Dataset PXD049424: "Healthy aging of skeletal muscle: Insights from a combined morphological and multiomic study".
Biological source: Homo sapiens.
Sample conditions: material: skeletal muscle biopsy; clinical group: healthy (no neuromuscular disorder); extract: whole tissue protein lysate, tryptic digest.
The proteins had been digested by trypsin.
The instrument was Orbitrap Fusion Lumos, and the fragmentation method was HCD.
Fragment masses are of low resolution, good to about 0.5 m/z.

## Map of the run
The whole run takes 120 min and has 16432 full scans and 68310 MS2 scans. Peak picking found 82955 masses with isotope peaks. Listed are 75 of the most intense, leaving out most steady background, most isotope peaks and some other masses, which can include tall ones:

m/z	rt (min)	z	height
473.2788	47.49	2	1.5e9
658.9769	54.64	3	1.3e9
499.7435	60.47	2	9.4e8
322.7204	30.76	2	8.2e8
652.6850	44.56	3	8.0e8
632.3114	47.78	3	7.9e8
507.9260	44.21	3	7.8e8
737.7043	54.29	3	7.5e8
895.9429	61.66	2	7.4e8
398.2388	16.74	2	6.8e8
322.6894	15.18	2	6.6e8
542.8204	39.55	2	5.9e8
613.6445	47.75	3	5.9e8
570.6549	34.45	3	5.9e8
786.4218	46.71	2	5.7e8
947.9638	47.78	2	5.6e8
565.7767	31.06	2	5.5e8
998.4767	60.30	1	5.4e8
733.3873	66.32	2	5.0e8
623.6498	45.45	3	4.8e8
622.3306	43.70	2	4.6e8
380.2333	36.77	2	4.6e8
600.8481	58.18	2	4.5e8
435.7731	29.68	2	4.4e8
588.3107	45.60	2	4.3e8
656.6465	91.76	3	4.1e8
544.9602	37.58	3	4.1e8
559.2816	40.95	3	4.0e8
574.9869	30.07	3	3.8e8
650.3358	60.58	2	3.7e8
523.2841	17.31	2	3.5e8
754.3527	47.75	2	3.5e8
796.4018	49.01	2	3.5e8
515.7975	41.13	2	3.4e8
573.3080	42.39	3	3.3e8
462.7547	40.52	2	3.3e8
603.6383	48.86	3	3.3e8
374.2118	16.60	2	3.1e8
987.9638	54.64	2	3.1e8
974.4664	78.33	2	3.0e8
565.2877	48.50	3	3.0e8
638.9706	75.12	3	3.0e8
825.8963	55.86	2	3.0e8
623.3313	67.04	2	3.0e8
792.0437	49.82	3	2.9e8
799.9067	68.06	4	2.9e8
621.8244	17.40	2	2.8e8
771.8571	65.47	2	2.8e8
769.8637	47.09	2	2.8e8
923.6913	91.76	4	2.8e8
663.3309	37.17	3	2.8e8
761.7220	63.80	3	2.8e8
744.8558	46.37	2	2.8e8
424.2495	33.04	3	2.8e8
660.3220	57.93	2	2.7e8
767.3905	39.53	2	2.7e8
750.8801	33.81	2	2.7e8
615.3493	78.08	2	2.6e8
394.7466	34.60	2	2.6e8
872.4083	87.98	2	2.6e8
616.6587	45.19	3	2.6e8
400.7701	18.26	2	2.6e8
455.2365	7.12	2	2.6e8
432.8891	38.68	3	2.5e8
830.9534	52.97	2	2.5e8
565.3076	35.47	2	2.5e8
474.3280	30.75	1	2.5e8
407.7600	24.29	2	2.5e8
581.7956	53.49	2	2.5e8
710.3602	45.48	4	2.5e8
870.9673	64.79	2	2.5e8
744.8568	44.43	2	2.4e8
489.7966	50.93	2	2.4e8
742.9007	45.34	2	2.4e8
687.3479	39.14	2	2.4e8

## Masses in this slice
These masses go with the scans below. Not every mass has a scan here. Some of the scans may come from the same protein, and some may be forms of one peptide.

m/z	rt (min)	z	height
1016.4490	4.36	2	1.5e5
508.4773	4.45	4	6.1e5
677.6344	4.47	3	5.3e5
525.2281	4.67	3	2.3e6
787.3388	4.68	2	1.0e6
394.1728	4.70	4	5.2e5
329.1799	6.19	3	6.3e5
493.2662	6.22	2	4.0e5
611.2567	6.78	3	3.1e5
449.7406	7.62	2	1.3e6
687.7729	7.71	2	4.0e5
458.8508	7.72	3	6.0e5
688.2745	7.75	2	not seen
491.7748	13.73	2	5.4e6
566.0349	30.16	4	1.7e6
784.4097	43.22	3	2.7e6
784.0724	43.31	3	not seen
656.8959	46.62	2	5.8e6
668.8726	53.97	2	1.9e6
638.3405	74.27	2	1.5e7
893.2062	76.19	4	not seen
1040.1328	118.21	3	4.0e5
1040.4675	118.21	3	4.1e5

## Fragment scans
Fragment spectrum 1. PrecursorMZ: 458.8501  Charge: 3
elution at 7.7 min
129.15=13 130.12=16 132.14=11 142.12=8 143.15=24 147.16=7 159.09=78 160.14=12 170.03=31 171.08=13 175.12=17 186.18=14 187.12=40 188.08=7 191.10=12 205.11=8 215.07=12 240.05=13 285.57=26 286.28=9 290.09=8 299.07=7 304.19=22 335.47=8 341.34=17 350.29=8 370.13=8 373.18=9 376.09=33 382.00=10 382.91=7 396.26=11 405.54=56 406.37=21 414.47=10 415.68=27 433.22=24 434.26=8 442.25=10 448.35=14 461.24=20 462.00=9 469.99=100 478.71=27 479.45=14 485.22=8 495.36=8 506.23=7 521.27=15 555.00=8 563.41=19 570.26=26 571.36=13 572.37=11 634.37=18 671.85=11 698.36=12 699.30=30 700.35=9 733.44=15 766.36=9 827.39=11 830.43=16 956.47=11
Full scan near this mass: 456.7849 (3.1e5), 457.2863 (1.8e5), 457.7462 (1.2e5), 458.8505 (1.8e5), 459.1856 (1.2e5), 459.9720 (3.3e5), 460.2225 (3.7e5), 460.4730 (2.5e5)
Proposed peptide: ECWEQEHEER, 0.90
From: Troponin I, slow skeletal muscle (TNNI1, P19237)
Ion assignments: [(159.09, "imm(W)"), (175.12, "y1"), (205.11, "a2"), (215.07, "b2-H2O"), (304.19, "y2"), (350.29, "y5(2+)"), (414.47, "y6(2+)"), (433.22, "y3"), (434.26, "y3 iso1"), (478.71, "y7(2+)"), (570.26, "y4"), (571.36, "y4 iso1"), (699.30, "y5"), (700.35, "y5 iso1"), (827.39, "y6"), (956.47, "y7")]

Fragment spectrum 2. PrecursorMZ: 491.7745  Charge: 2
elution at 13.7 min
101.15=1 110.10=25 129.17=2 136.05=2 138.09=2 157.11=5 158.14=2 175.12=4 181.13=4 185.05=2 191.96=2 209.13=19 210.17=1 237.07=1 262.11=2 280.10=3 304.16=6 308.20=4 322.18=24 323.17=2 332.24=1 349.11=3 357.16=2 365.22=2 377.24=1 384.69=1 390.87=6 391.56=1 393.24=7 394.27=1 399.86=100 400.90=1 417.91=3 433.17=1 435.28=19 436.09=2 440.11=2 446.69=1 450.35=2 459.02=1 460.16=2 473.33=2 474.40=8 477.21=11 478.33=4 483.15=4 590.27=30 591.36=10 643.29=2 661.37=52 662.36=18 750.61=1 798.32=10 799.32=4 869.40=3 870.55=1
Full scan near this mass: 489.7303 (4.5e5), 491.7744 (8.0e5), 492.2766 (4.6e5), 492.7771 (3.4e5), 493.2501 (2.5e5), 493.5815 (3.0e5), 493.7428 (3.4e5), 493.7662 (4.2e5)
Proposed peptide: LLHAAQSSR, 0.85
From: tRNA-dihydrouridine(20) synthase [NAD(P)+]-like (DUS2, Q9NX74)
Ion assignments: [(110.10, "imm(H)"), (157.11, "y1-H2O"), (175.12, "y1"), (209.13, "b2-H2O"), (349.11, "y3"), (435.28, "b4"), (436.09, "b4 iso1"), (477.21, "y4"), (869.40, "y8"), (870.55, "y8 iso1")]

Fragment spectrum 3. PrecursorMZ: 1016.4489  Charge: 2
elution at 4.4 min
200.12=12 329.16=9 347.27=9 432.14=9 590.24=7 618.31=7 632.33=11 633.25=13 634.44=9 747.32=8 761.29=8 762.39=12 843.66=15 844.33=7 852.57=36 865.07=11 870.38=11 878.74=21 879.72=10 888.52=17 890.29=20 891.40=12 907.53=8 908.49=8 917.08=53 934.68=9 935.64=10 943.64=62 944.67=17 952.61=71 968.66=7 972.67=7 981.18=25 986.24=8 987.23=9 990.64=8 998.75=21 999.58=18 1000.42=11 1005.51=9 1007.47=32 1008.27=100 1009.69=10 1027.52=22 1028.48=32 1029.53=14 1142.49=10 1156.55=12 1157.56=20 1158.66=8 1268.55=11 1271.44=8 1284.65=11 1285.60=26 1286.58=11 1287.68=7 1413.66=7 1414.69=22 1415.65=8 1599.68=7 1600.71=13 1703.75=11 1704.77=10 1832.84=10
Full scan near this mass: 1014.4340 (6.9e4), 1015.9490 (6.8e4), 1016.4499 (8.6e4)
Proposed peptide: AKECWEQ[+0.9840]EHEEREAEK, 0.90
From: Troponin I, slow skeletal muscle (TNNI1, P19237)
Ion assignments: [(200.12, "b2"), (329.16, "b3"), (347.27, "y3"), (432.14, "b4"), (590.24, "a5"), (618.31, "b5"), (632.33, "y5"), (747.32, "b6"), (761.29, "y6"), (843.66, "b13(2+) or y13-H2O(2+)"), (852.57, "y13(2+)"), (917.08, "y14(2+)"), (943.64, "b15(2+)"), (981.18, "y15(2+)"), (1005.51, "b8"), (1007.47, "p-H2O(2+)"), (1008.27, "p-NH3(2+)"), (1027.52, "y8"), (1142.49, "b9"), (1156.55, "y9"), (1268.55, "y10-NH3"), (1271.44, "b10"), (1285.60, "y10"), (1286.58, "y10 iso1"), (1414.69, "y11"), (1415.65, "y11 iso1"), (1600.71, "y12"), (1703.75, "y13"), (1704.77, "y13 iso1"), (1832.84, "y14")]

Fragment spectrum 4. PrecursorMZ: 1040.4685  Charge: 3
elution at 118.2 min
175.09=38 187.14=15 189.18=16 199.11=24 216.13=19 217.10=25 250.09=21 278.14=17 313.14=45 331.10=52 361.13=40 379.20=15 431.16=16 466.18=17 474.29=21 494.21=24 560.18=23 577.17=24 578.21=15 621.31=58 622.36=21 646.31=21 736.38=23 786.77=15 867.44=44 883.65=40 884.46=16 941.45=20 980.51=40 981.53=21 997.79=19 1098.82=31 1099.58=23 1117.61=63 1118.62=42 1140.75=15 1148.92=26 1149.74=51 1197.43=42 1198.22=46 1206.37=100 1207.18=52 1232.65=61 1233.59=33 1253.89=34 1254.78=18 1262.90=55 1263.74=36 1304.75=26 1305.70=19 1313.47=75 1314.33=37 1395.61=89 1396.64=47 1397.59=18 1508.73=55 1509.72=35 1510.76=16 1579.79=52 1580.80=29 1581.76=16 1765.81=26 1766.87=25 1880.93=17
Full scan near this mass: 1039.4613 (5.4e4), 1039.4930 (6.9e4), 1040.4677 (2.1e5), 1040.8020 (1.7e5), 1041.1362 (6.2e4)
Proposed peptide: DTNYTLN[Deamidated]TDSLDWALYDHLMDFLADR, 0.85
From: Complement component 1 Q subcomponent-binding protein, mitochondrial (C1QBP, Q07021)
Ion assignments: [(175.09, "y1"), (189.18, "a2"), (199.11, "b2-H2O"), (217.10, "b2"), (313.14, "b3-H2O"), (331.10, "b3"), (361.13, "y3"), (466.18, "a4"), (474.29, "y4"), (494.21, "b4"), (577.17, "b5-H2O"), (621.31, "y5"), (622.36, "y5 iso1"), (736.38, "y6"), (867.44, "y7"), (883.65, "y14(2+)"), (980.51, "y8"), (981.53, "y8 iso1"), (997.79, "y16(2+)"), (1098.82, "y18(2+)"), (1117.61, "y9"), (1118.62, "y9 iso1"), (1148.92, "y19(2+)"), (1206.37, "y20(2+)"), (1232.65, "y10"), (1233.59, "y10 iso1"), (1262.90, "y21(2+)"), (1304.75, "y22-H2O(2+)"), (1313.47, "y22(2+)"), (1395.61, "y11"), (1396.64, "y11 iso1"), (1508.73, "y12"), (1509.72, "y12 iso1"), (1579.79, "y13"), (1580.80, "y13 iso1"), (1765.81, "y14"), (1766.87, "y14 iso1"), (1880.93, "y15")]

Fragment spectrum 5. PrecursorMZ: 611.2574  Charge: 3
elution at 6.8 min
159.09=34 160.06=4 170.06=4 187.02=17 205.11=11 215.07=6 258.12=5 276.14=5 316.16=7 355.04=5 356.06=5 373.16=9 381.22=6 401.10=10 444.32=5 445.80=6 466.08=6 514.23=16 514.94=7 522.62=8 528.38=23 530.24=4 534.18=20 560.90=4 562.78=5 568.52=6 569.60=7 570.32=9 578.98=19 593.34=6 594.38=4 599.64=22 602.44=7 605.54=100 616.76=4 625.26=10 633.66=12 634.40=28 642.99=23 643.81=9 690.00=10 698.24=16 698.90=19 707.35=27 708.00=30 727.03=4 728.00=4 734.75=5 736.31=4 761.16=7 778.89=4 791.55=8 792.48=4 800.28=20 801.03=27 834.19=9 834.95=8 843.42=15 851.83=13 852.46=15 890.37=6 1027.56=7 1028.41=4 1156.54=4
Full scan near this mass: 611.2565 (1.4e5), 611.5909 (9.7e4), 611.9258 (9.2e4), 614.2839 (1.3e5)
Relative to scan 1, this peptide measures about 457.22 Da heavier. Shifted by that mass, divided by the ion's charge: that scan's y3 to 890.37 (y7 here), y4 to 1027.56 (y8 here), y5 to 1156.54 (y9 here), y5(2+) to 578.98 (y9(2+) here), y6(2+) to 642.99 (y10(2+) here).
Proposed peptide: ECWEQEHEEREAEK, 0.90
From: Troponin I, slow skeletal muscle (TNNI1, P19237)
Ion assignments: [(159.09, "imm(W)"), (205.11, "a2"), (215.07, "b2-H2O"), (258.12, "y2-H2O"), (276.14, "y2"), (381.22, "y6(2+)"), (401.10, "b3-H2O"), (445.80, "y7(2+)"), (514.23, "y8(2+)"), (530.24, "b4-H2O"), (534.18, "y12(3+)"), (578.98, "y9(2+)"), (605.54, "p-H2O(3+)"), (642.99, "y10(2+)"), (707.35, "y11(2+)"), (778.89, "b12(2+)"), (800.28, "y12(2+)"), (851.83, "y13(2+)"), (890.37, "y7"), (1027.56, "y8"), (1028.41, "y8 iso1"), (1156.54, "y9")]

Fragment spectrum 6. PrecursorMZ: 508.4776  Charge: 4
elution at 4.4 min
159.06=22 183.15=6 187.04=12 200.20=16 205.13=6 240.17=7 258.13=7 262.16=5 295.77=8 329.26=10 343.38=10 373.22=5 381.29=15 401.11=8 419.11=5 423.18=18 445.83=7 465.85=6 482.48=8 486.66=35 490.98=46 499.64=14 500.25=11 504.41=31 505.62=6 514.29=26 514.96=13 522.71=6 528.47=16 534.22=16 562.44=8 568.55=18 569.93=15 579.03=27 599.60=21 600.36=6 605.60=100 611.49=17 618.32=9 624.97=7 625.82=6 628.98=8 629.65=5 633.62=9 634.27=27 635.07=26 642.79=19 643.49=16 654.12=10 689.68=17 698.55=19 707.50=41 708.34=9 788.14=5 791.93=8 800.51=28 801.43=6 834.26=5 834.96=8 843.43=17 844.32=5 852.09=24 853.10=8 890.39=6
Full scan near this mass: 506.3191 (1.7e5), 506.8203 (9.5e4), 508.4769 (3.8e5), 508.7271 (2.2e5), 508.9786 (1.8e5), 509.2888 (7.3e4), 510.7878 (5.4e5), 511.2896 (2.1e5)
Compared with scan 3, the neutral mass is about 1.00 Da lighter. Recurring here: scan 3's b2, b3, b5 and y13(2+).
Proposed peptide: AKECWEQEHEEREAEK, 0.90
From: Troponin I, slow skeletal muscle (TNNI1, P19237)
Ion assignments: [(159.06, "imm(W)"), (183.15, "b2-NH3"), (200.20, "b2"), (258.13, "y2-H2O"), (329.26, "b3"), (343.38, "y8(3+)"), (381.29, "y6(2+) or b9(3+)"), (445.83, "y7(2+)"), (504.41, "p-H2O(4+)"), (514.29, "y8(2+)"), (534.22, "y12(3+)"), (568.55, "y13(3+)"), (579.03, "y9(2+)"), (611.49, "y14(3+)"), (618.32, "b5"), (642.79, "y10(2+)"), (654.12, "y15(3+)"), (707.50, "y11(2+)"), (800.51, "y12(2+)"), (852.09, "y13(2+)"), (890.39, "y7")]

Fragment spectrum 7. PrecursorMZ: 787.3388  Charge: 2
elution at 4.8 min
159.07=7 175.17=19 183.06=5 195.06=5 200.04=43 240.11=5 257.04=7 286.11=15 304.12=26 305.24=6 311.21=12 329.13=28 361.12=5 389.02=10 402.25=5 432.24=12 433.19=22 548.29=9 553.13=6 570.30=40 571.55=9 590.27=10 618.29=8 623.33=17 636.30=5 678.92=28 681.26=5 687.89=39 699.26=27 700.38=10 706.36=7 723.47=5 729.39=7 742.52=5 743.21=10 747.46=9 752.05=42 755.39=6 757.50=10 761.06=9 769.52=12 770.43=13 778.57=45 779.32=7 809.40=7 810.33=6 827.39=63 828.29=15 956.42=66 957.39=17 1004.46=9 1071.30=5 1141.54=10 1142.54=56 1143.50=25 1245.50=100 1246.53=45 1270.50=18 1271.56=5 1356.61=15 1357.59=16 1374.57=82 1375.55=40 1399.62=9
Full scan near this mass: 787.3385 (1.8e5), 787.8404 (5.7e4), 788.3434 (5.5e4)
Against scan 1, this peptide measures about 199.13 Da heavier. The peaks in common include scan 1's y1, y2, y3, y4, y5, y6 and y7.
Proposed peptide: AKECWEQEHEER, 0.90
From: Troponin I, slow skeletal muscle (TNNI1, P19237)
Ion assignments: [(159.07, "imm(W)"), (175.17, "y1"), (183.06, "b2-NH3"), (200.04, "b2"), (286.11, "y2-H2O"), (304.12, "y2"), (311.21, "b3-H2O"), (329.13, "b3"), (432.24, "b4"), (433.19, "y3"), (553.13, "y4-NH3"), (570.30, "y4"), (590.27, "a5"), (618.29, "b5"), (623.33, "y9(2+)"), (678.92, "y10-H2O(2+)"), (681.26, "y5-H2O"), (687.89, "y10(2+)"), (699.26, "y5"), (700.38, "y5 iso1"), (729.39, "b6-H2O"), (747.46, "b6"), (752.05, "y11(2+)"), (778.57, "p-H2O(2+)"), (809.40, "y6-H2O"), (827.39, "y6"), (828.29, "y6 iso1"), (956.42, "y7"), (957.39, "y7 iso1"), (1004.46, "b8"), (1141.54, "b9"), (1142.54, "y8"), (1143.50, "y8 iso1"), (1245.50, "y9"), (1246.53, "y9 iso1"), (1270.50, "b10"), (1271.56, "b10 iso1"), (1356.61, "y10-H2O"), (1357.59, "y10-NH3"), (1374.57, "y10"), (1375.55, "y10 iso1"), (1399.62, "b11")]

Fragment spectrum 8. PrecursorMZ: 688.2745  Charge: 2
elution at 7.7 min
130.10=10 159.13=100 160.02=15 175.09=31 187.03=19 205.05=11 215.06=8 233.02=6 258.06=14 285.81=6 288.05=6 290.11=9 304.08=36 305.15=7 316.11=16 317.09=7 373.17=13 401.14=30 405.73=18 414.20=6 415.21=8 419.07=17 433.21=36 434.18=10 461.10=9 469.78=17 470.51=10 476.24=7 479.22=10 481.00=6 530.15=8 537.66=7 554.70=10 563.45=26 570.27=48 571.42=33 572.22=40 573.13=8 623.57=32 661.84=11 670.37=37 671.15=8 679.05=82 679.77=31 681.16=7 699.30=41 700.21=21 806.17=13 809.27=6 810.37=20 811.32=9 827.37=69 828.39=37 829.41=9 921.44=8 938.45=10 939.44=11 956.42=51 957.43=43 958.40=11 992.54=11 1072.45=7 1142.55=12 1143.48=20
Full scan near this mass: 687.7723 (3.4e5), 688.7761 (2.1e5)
Proposed peptide: ECWEQEHEER isolated at M+1, 0.90
From: Troponin I, slow skeletal muscle (TNNI1, P19237)
Ion assignments: [(159.13, "imm(W)"), (175.09, "y1"), (205.05, "a2"), (215.06, "b2-H2O"), (233.02, "b2"), (304.08, "y2"), (401.14, "b3-H2O"), (414.20, "y6(2+)"), (415.21, "y3-H2O"), (419.07, "b3"), (433.21, "y3"), (434.18, "y3 iso1"), (530.15, "b4-H2O"), (570.27, "y4"), (572.22, "y8(2+)"), (623.57, "y9(2+)"), (679.05, "p-H2O(2+)"), (681.16, "y5-H2O"), (699.30, "y5"), (700.21, "y5 iso1"), (809.27, "y6-H2O"), (810.37, "y6-NH3"), (811.32, "y6-NH3 iso1"), (827.37, "y6"), (828.39, "y6 iso1"), (938.45, "y7-H2O"), (939.44, "y7-NH3"), (956.42, "y7"), (1142.55, "y8")]

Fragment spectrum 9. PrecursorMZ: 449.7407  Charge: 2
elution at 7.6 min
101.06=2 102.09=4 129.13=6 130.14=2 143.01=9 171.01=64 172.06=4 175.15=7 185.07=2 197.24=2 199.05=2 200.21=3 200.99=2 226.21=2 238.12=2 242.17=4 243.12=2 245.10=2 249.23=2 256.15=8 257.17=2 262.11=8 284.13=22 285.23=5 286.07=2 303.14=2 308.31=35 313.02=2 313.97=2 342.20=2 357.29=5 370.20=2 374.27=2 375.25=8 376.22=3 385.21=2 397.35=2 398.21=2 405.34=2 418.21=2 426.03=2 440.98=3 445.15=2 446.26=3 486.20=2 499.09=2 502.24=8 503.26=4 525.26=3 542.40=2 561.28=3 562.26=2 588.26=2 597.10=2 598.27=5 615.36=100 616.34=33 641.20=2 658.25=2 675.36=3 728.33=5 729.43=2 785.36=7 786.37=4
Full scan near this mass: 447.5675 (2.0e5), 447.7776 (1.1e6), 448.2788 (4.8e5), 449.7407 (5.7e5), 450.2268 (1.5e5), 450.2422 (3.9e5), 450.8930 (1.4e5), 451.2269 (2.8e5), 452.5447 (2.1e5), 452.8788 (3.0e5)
Proposed peptide: LGIDCLHK, 0.60
From: T-complex protein 1 subunit epsilon (CCT5, P48643), if the peptide is right
Ion assignments: [(129.13, "y1-H2O"), (143.01, "a2"), (171.01, "b2"), (256.15, "a3"), (284.13, "y2 or b3"), (308.31, "y5(2+)"), (502.24, "b5"), (503.26, "b5 iso1"), (615.36, "y5"), (616.34, "y5 iso1"), (728.33, "y6"), (729.43, "y6 iso1"), (785.36, "y7"), (786.37, "y7 iso1")]

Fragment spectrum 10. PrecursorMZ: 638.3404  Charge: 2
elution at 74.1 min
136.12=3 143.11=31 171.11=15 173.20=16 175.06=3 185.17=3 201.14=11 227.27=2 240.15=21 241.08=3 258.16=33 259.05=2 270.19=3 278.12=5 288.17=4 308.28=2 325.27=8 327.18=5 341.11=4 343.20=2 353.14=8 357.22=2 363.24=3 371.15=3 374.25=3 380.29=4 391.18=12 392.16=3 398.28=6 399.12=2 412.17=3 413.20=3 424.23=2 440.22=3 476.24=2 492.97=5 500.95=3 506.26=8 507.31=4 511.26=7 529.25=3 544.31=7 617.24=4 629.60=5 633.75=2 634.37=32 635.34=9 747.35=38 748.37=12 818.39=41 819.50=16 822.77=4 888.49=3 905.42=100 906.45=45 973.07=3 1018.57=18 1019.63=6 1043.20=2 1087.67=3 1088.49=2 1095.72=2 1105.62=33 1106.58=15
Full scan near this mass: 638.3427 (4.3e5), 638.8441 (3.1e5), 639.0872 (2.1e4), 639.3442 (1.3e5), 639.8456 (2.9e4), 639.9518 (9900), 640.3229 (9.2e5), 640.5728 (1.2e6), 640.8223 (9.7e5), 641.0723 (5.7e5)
Proposed peptide: GLSLSALQDLCR, 0.90
From: Troponin I, slow skeletal muscle (TNNI1, P19237)
Ion assignments: [(143.11, "a2"), (171.11, "b2"), (175.06, "y1"), (240.15, "b3-H2O"), (258.16, "b3"), (278.12, "y2"), (343.20, "a4"), (353.14, "b4-H2O"), (371.15, "b4"), (391.18, "y3"), (392.16, "y3 iso1"), (440.22, "b5-H2O"), (506.26, "y4"), (511.26, "b6-H2O"), (529.25, "b6"), (617.24, "y5-NH3"), (634.37, "y5"), (635.34, "y5 iso1"), (747.35, "y6"), (748.37, "y6 iso1"), (818.39, "y7"), (819.50, "y7 iso1"), (888.49, "y8-NH3"), (905.42, "y8"), (906.45, "y8 iso1"), (1018.57, "y9"), (1019.63, "y9 iso1"), (1105.62, "y10"), (1106.58, "y10 iso1")]

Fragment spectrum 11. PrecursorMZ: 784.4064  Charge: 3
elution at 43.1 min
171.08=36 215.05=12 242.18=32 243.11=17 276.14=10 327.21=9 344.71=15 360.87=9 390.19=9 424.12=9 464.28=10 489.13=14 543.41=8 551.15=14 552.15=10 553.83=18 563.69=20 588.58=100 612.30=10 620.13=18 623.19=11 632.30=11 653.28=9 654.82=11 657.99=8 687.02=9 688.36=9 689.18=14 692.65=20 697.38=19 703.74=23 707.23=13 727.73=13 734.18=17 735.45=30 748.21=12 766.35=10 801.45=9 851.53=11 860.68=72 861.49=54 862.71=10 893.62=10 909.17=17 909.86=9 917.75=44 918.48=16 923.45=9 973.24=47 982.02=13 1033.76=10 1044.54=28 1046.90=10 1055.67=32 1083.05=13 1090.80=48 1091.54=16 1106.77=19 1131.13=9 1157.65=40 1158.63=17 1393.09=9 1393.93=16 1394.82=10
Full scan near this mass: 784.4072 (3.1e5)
Proposed peptide: AVAFQN[Deamidated]PQTHVIENLHAAAYR, 0.50; alternatively AVAFQ[Deamidated]NPQTHVIENLHAAAYR, 0.20; alternatively AVAFQNPQTHVIENLHAAAYR isolated at M+1, 0.15
From: Cytochrome b-c1 complex subunit 2, mitochondrial (UQCRC2, P22695)
Ion assignments, taking the likeliest candidate: [(171.08, "b2"), (242.18, "b3"), (276.14, "y5(2+)"), (344.71, "y6(2+)"), (632.30, "b6"), (654.82, "b12(2+)"), (688.36, "y6"), (697.38, "y12(2+)"), (727.73, "y19(3+)"), (748.21, "y13(2+)"), (801.45, "y7"), (851.53, "y15-H2O(2+)"), (860.68, "y15(2+)"), (909.17, "y16-H2O(2+)"), (917.75, "y16(2+)"), (973.24, "y17-H2O(2+)"), (982.02, "y17(2+)"), (1044.54, "y9"), (1055.67, "y18(2+)"), (1090.80, "y19(2+)"), (1157.65, "y10"), (1158.63, "y10 iso1")]

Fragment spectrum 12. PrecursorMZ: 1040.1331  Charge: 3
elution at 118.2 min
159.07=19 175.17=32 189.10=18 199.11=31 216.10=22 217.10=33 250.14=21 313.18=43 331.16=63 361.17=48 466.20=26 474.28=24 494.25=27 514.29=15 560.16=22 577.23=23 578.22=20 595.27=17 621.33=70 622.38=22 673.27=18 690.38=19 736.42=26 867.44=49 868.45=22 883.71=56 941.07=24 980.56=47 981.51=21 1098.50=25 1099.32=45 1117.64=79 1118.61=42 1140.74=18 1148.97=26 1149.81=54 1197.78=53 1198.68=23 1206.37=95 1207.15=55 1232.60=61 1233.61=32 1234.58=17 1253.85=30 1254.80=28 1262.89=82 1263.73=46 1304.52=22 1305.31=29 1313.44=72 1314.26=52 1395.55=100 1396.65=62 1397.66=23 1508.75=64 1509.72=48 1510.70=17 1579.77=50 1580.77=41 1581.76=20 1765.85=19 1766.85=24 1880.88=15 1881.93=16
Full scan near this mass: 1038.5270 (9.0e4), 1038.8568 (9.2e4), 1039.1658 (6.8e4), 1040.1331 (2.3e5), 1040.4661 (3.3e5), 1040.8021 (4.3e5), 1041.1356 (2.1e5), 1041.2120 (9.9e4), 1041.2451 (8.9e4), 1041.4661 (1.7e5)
Compared with scan 4, this peptide measures about 1.01 Da lighter. Recurring here: scan 4's y14, y14(2+), y15, y18(2+), y19(2+), y20(2+), y21(2+) and y22(2+).
Proposed peptide: DTNYTLNTDSLDWALYDHLMDFLADR, 0.90
From: Complement component 1 Q subcomponent-binding protein, mitochondrial (C1QBP, Q07021)
Ion assignments: [(159.07, "imm(W)"), (175.17, "y1"), (189.10, "a2"), (199.11, "b2-H2O"), (217.10, "b2"), (313.18, "b3-H2O"), (331.16, "b3"), (361.17, "y3"), (466.20, "a4"), (474.28, "y4"), (494.25, "b4"), (577.23, "b5-H2O"), (595.27, "b5"), (621.33, "y5"), (622.38, "y5 iso1"), (690.38, "b6-H2O"), (736.42, "y6"), (867.44, "y7"), (868.45, "y7 iso1"), (883.71, "y14(2+)"), (941.07, "y15(2+)"), (980.56, "y8"), (981.51, "y8 iso1"), (1098.50, "y18(2+)"), (1117.64, "y9"), (1118.61, "y9 iso1"), (1148.97, "y19(2+)"), (1206.37, "y20(2+)"), (1232.60, "y10"), (1233.61, "y10 iso1"), (1253.85, "y21-H2O(2+)"), (1262.89, "y21(2+)"), (1313.44, "y22(2+)"), (1395.55, "y11"), (1396.65, "y11 iso1"), (1508.75, "y12"), (1509.72, "y12 iso1"), (1579.77, "y13"), (1580.77, "y13 iso1"), (1765.85, "y14"), (1766.85, "y14 iso1"), (1880.88, "y15"), (1881.93, "y15 iso1")]

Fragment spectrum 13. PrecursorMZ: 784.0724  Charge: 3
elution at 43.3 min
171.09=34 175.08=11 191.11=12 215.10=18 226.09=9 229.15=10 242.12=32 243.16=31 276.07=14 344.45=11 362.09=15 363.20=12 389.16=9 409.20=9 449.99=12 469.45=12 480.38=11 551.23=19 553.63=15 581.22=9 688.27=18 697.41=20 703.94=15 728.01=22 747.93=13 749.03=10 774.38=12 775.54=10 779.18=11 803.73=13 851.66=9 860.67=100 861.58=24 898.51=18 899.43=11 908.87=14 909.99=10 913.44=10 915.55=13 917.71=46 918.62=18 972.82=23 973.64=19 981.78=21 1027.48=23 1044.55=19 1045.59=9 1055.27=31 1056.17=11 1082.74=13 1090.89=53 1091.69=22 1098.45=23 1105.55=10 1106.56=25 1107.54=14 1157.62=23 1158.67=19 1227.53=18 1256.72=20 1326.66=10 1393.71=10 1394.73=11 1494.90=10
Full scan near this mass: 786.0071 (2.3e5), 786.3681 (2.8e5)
Proposed peptide: AVAFQNPQTHVIENLHAAAYR, 0.99
From: Cytochrome b-c1 complex subunit 2, mitochondrial (UQCRC2, P22695)
Ion assignments: [(171.09, "b2"), (175.08, "y1"), (242.12, "b3"), (389.16, "b4"), (409.20, "y3"), (480.38, "y4"), (551.23, "y5"), (688.27, "y6"), (697.41, "y12(2+)"), (703.94, "y18(3+)"), (747.93, "y13(2+)"), (860.67, "y15(2+)"), (915.55, "y8"), (917.71, "y16(2+)"), (981.78, "y17(2+)"), (1027.48, "y9-NH3"), (1044.55, "y9"), (1045.59, "y9 iso1"), (1055.27, "y18(2+)"), (1090.89, "y19(2+)"), (1157.62, "y10"), (1158.67, "y10 iso1"), (1256.72, "y11"), (1393.71, "y12"), (1394.73, "y12 iso1"), (1494.90, "y13")]

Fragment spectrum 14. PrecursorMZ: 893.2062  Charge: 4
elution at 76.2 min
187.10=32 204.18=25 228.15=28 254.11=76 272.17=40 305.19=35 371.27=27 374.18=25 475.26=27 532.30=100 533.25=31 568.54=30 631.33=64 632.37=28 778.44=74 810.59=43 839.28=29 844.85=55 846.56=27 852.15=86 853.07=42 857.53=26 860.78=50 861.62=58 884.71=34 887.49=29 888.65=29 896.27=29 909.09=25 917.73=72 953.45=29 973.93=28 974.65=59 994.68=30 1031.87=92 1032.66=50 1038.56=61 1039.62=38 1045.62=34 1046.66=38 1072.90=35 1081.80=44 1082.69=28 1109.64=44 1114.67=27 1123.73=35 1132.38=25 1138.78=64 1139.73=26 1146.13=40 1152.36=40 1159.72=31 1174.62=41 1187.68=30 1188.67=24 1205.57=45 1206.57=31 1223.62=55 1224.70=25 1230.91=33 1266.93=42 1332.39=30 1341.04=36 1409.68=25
Proposed peptide: ASIVPSTHHSTSPPGYTILDVDANAM[Oxidation]LFVGGLTGK, 0.99
From: Laminin subunit alpha-2 (LAMA2, P24043)
Ion assignments: [(204.18, "y2"), (254.11, "b3-H2O"), (272.17, "b3"), (305.19, "y3"), (371.27, "b4"), (475.26, "y5"), (532.30, "y6"), (533.25, "y6 iso1"), (631.33, "y7"), (632.37, "y7 iso1"), (778.44, "y8"), (810.59, "b16(2+)"), (844.85, "b25(3+)"), (860.78, "b17(2+)"), (888.65, "p-H2O(4+)"), (917.73, "b18(2+)"), (973.93, "b19(2+)"), (1031.87, "b20(2+)"), (1038.56, "y10"), (1039.62, "y10 iso1"), (1109.64, "y11"), (1138.78, "b22(2+)"), (1205.57, "b12"), (1206.57, "b12 iso1"), (1223.62, "y12"), (1224.70, "y12 iso1"), (1230.91, "b24(2+)"), (1266.93, "b25(2+)"), (1409.68, "y14")]

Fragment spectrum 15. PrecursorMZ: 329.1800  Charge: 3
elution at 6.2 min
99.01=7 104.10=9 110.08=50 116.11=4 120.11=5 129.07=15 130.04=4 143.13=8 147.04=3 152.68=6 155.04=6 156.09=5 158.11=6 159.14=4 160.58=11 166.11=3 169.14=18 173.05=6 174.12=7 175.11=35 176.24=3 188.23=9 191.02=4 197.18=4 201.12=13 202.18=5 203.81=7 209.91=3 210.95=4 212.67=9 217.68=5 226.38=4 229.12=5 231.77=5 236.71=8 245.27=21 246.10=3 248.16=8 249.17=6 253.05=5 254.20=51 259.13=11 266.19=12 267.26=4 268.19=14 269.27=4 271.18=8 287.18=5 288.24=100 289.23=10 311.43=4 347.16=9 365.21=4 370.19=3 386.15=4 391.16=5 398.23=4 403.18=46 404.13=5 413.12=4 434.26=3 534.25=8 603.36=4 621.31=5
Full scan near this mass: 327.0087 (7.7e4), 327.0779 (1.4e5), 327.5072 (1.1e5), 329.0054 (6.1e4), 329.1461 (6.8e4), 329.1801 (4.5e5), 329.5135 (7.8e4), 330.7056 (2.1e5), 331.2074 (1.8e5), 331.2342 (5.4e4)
Proposed peptide: HKVSMDLR, 0.99
From: Troponin I, slow skeletal muscle (TNNI1, P19237)
Ion assignments: [(104.10, "imm(M)"), (110.08, "imm(H)"), (158.11, "y1-NH3"), (175.11, "y1"), (248.16, "b2-H2O"), (259.13, "y4-NH3(2+) or y4-H2O(2+)"), (266.19, "b2"), (288.24, "y2"), (347.16, "b3-H2O"), (365.21, "b3"), (403.18, "y3"), (404.13, "y3 iso1"), (534.25, "y4"), (621.31, "y5")]

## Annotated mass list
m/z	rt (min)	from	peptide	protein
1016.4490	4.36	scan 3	AKECWEQ[+0.9840]EHEEREAEK	TNNI1
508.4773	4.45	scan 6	AKECWEQEHEEREAEK	TNNI1
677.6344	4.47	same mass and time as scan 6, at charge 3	AKECWEQEHEEREAEK	TNNI1
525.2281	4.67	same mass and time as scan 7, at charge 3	AKECWEQEHEER	TNNI1
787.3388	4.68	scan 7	AKECWEQEHEER	TNNI1
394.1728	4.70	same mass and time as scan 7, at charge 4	AKECWEQEHEER	TNNI1
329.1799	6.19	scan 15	HKVSMDLR	TNNI1
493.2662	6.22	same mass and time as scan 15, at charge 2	HKVSMDLR	TNNI1
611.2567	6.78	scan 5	ECWEQEHEEREAEK	TNNI1
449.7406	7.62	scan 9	LGIDCLHK (uncertain)	CCT5, if the peptide is right
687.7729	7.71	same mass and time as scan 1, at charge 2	ECWEQEHEER	TNNI1
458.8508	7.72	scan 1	ECWEQEHEER	TNNI1
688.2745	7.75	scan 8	ECWEQEHEER isolated at M+1	TNNI1
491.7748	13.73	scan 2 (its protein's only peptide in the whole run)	LLHAAQSSR	DUS2 (rests on one peptide)
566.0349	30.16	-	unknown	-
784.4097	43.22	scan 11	AVAFQN[Deamidated]PQTHVIENLHAAAYR (modification uncertain)	UQCRC2
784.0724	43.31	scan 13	AVAFQNPQTHVIENLHAAAYR	UQCRC2
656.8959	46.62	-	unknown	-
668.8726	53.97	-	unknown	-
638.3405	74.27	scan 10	GLSLSALQDLCR	TNNI1
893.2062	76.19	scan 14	ASIVPSTHHSTSPPGYTILDVDANAM[Oxidation]LFVGGLTGK	LAMA2
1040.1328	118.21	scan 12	DTNYTLNTDSLDWALYDHLMDFLADR	C1QBP
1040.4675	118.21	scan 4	DTNYTLN[Deamidated]TDSLDWALYDHLMDFLADR	C1QBP

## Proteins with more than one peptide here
- Scans 1, 3, 5, 6, 7, 8, 10 and 15: 6 peptides of Troponin I, slow skeletal muscle (TNNI1, P19237). These scans cover residues 26-41, 56-67 and 132-139 of its 187 residues.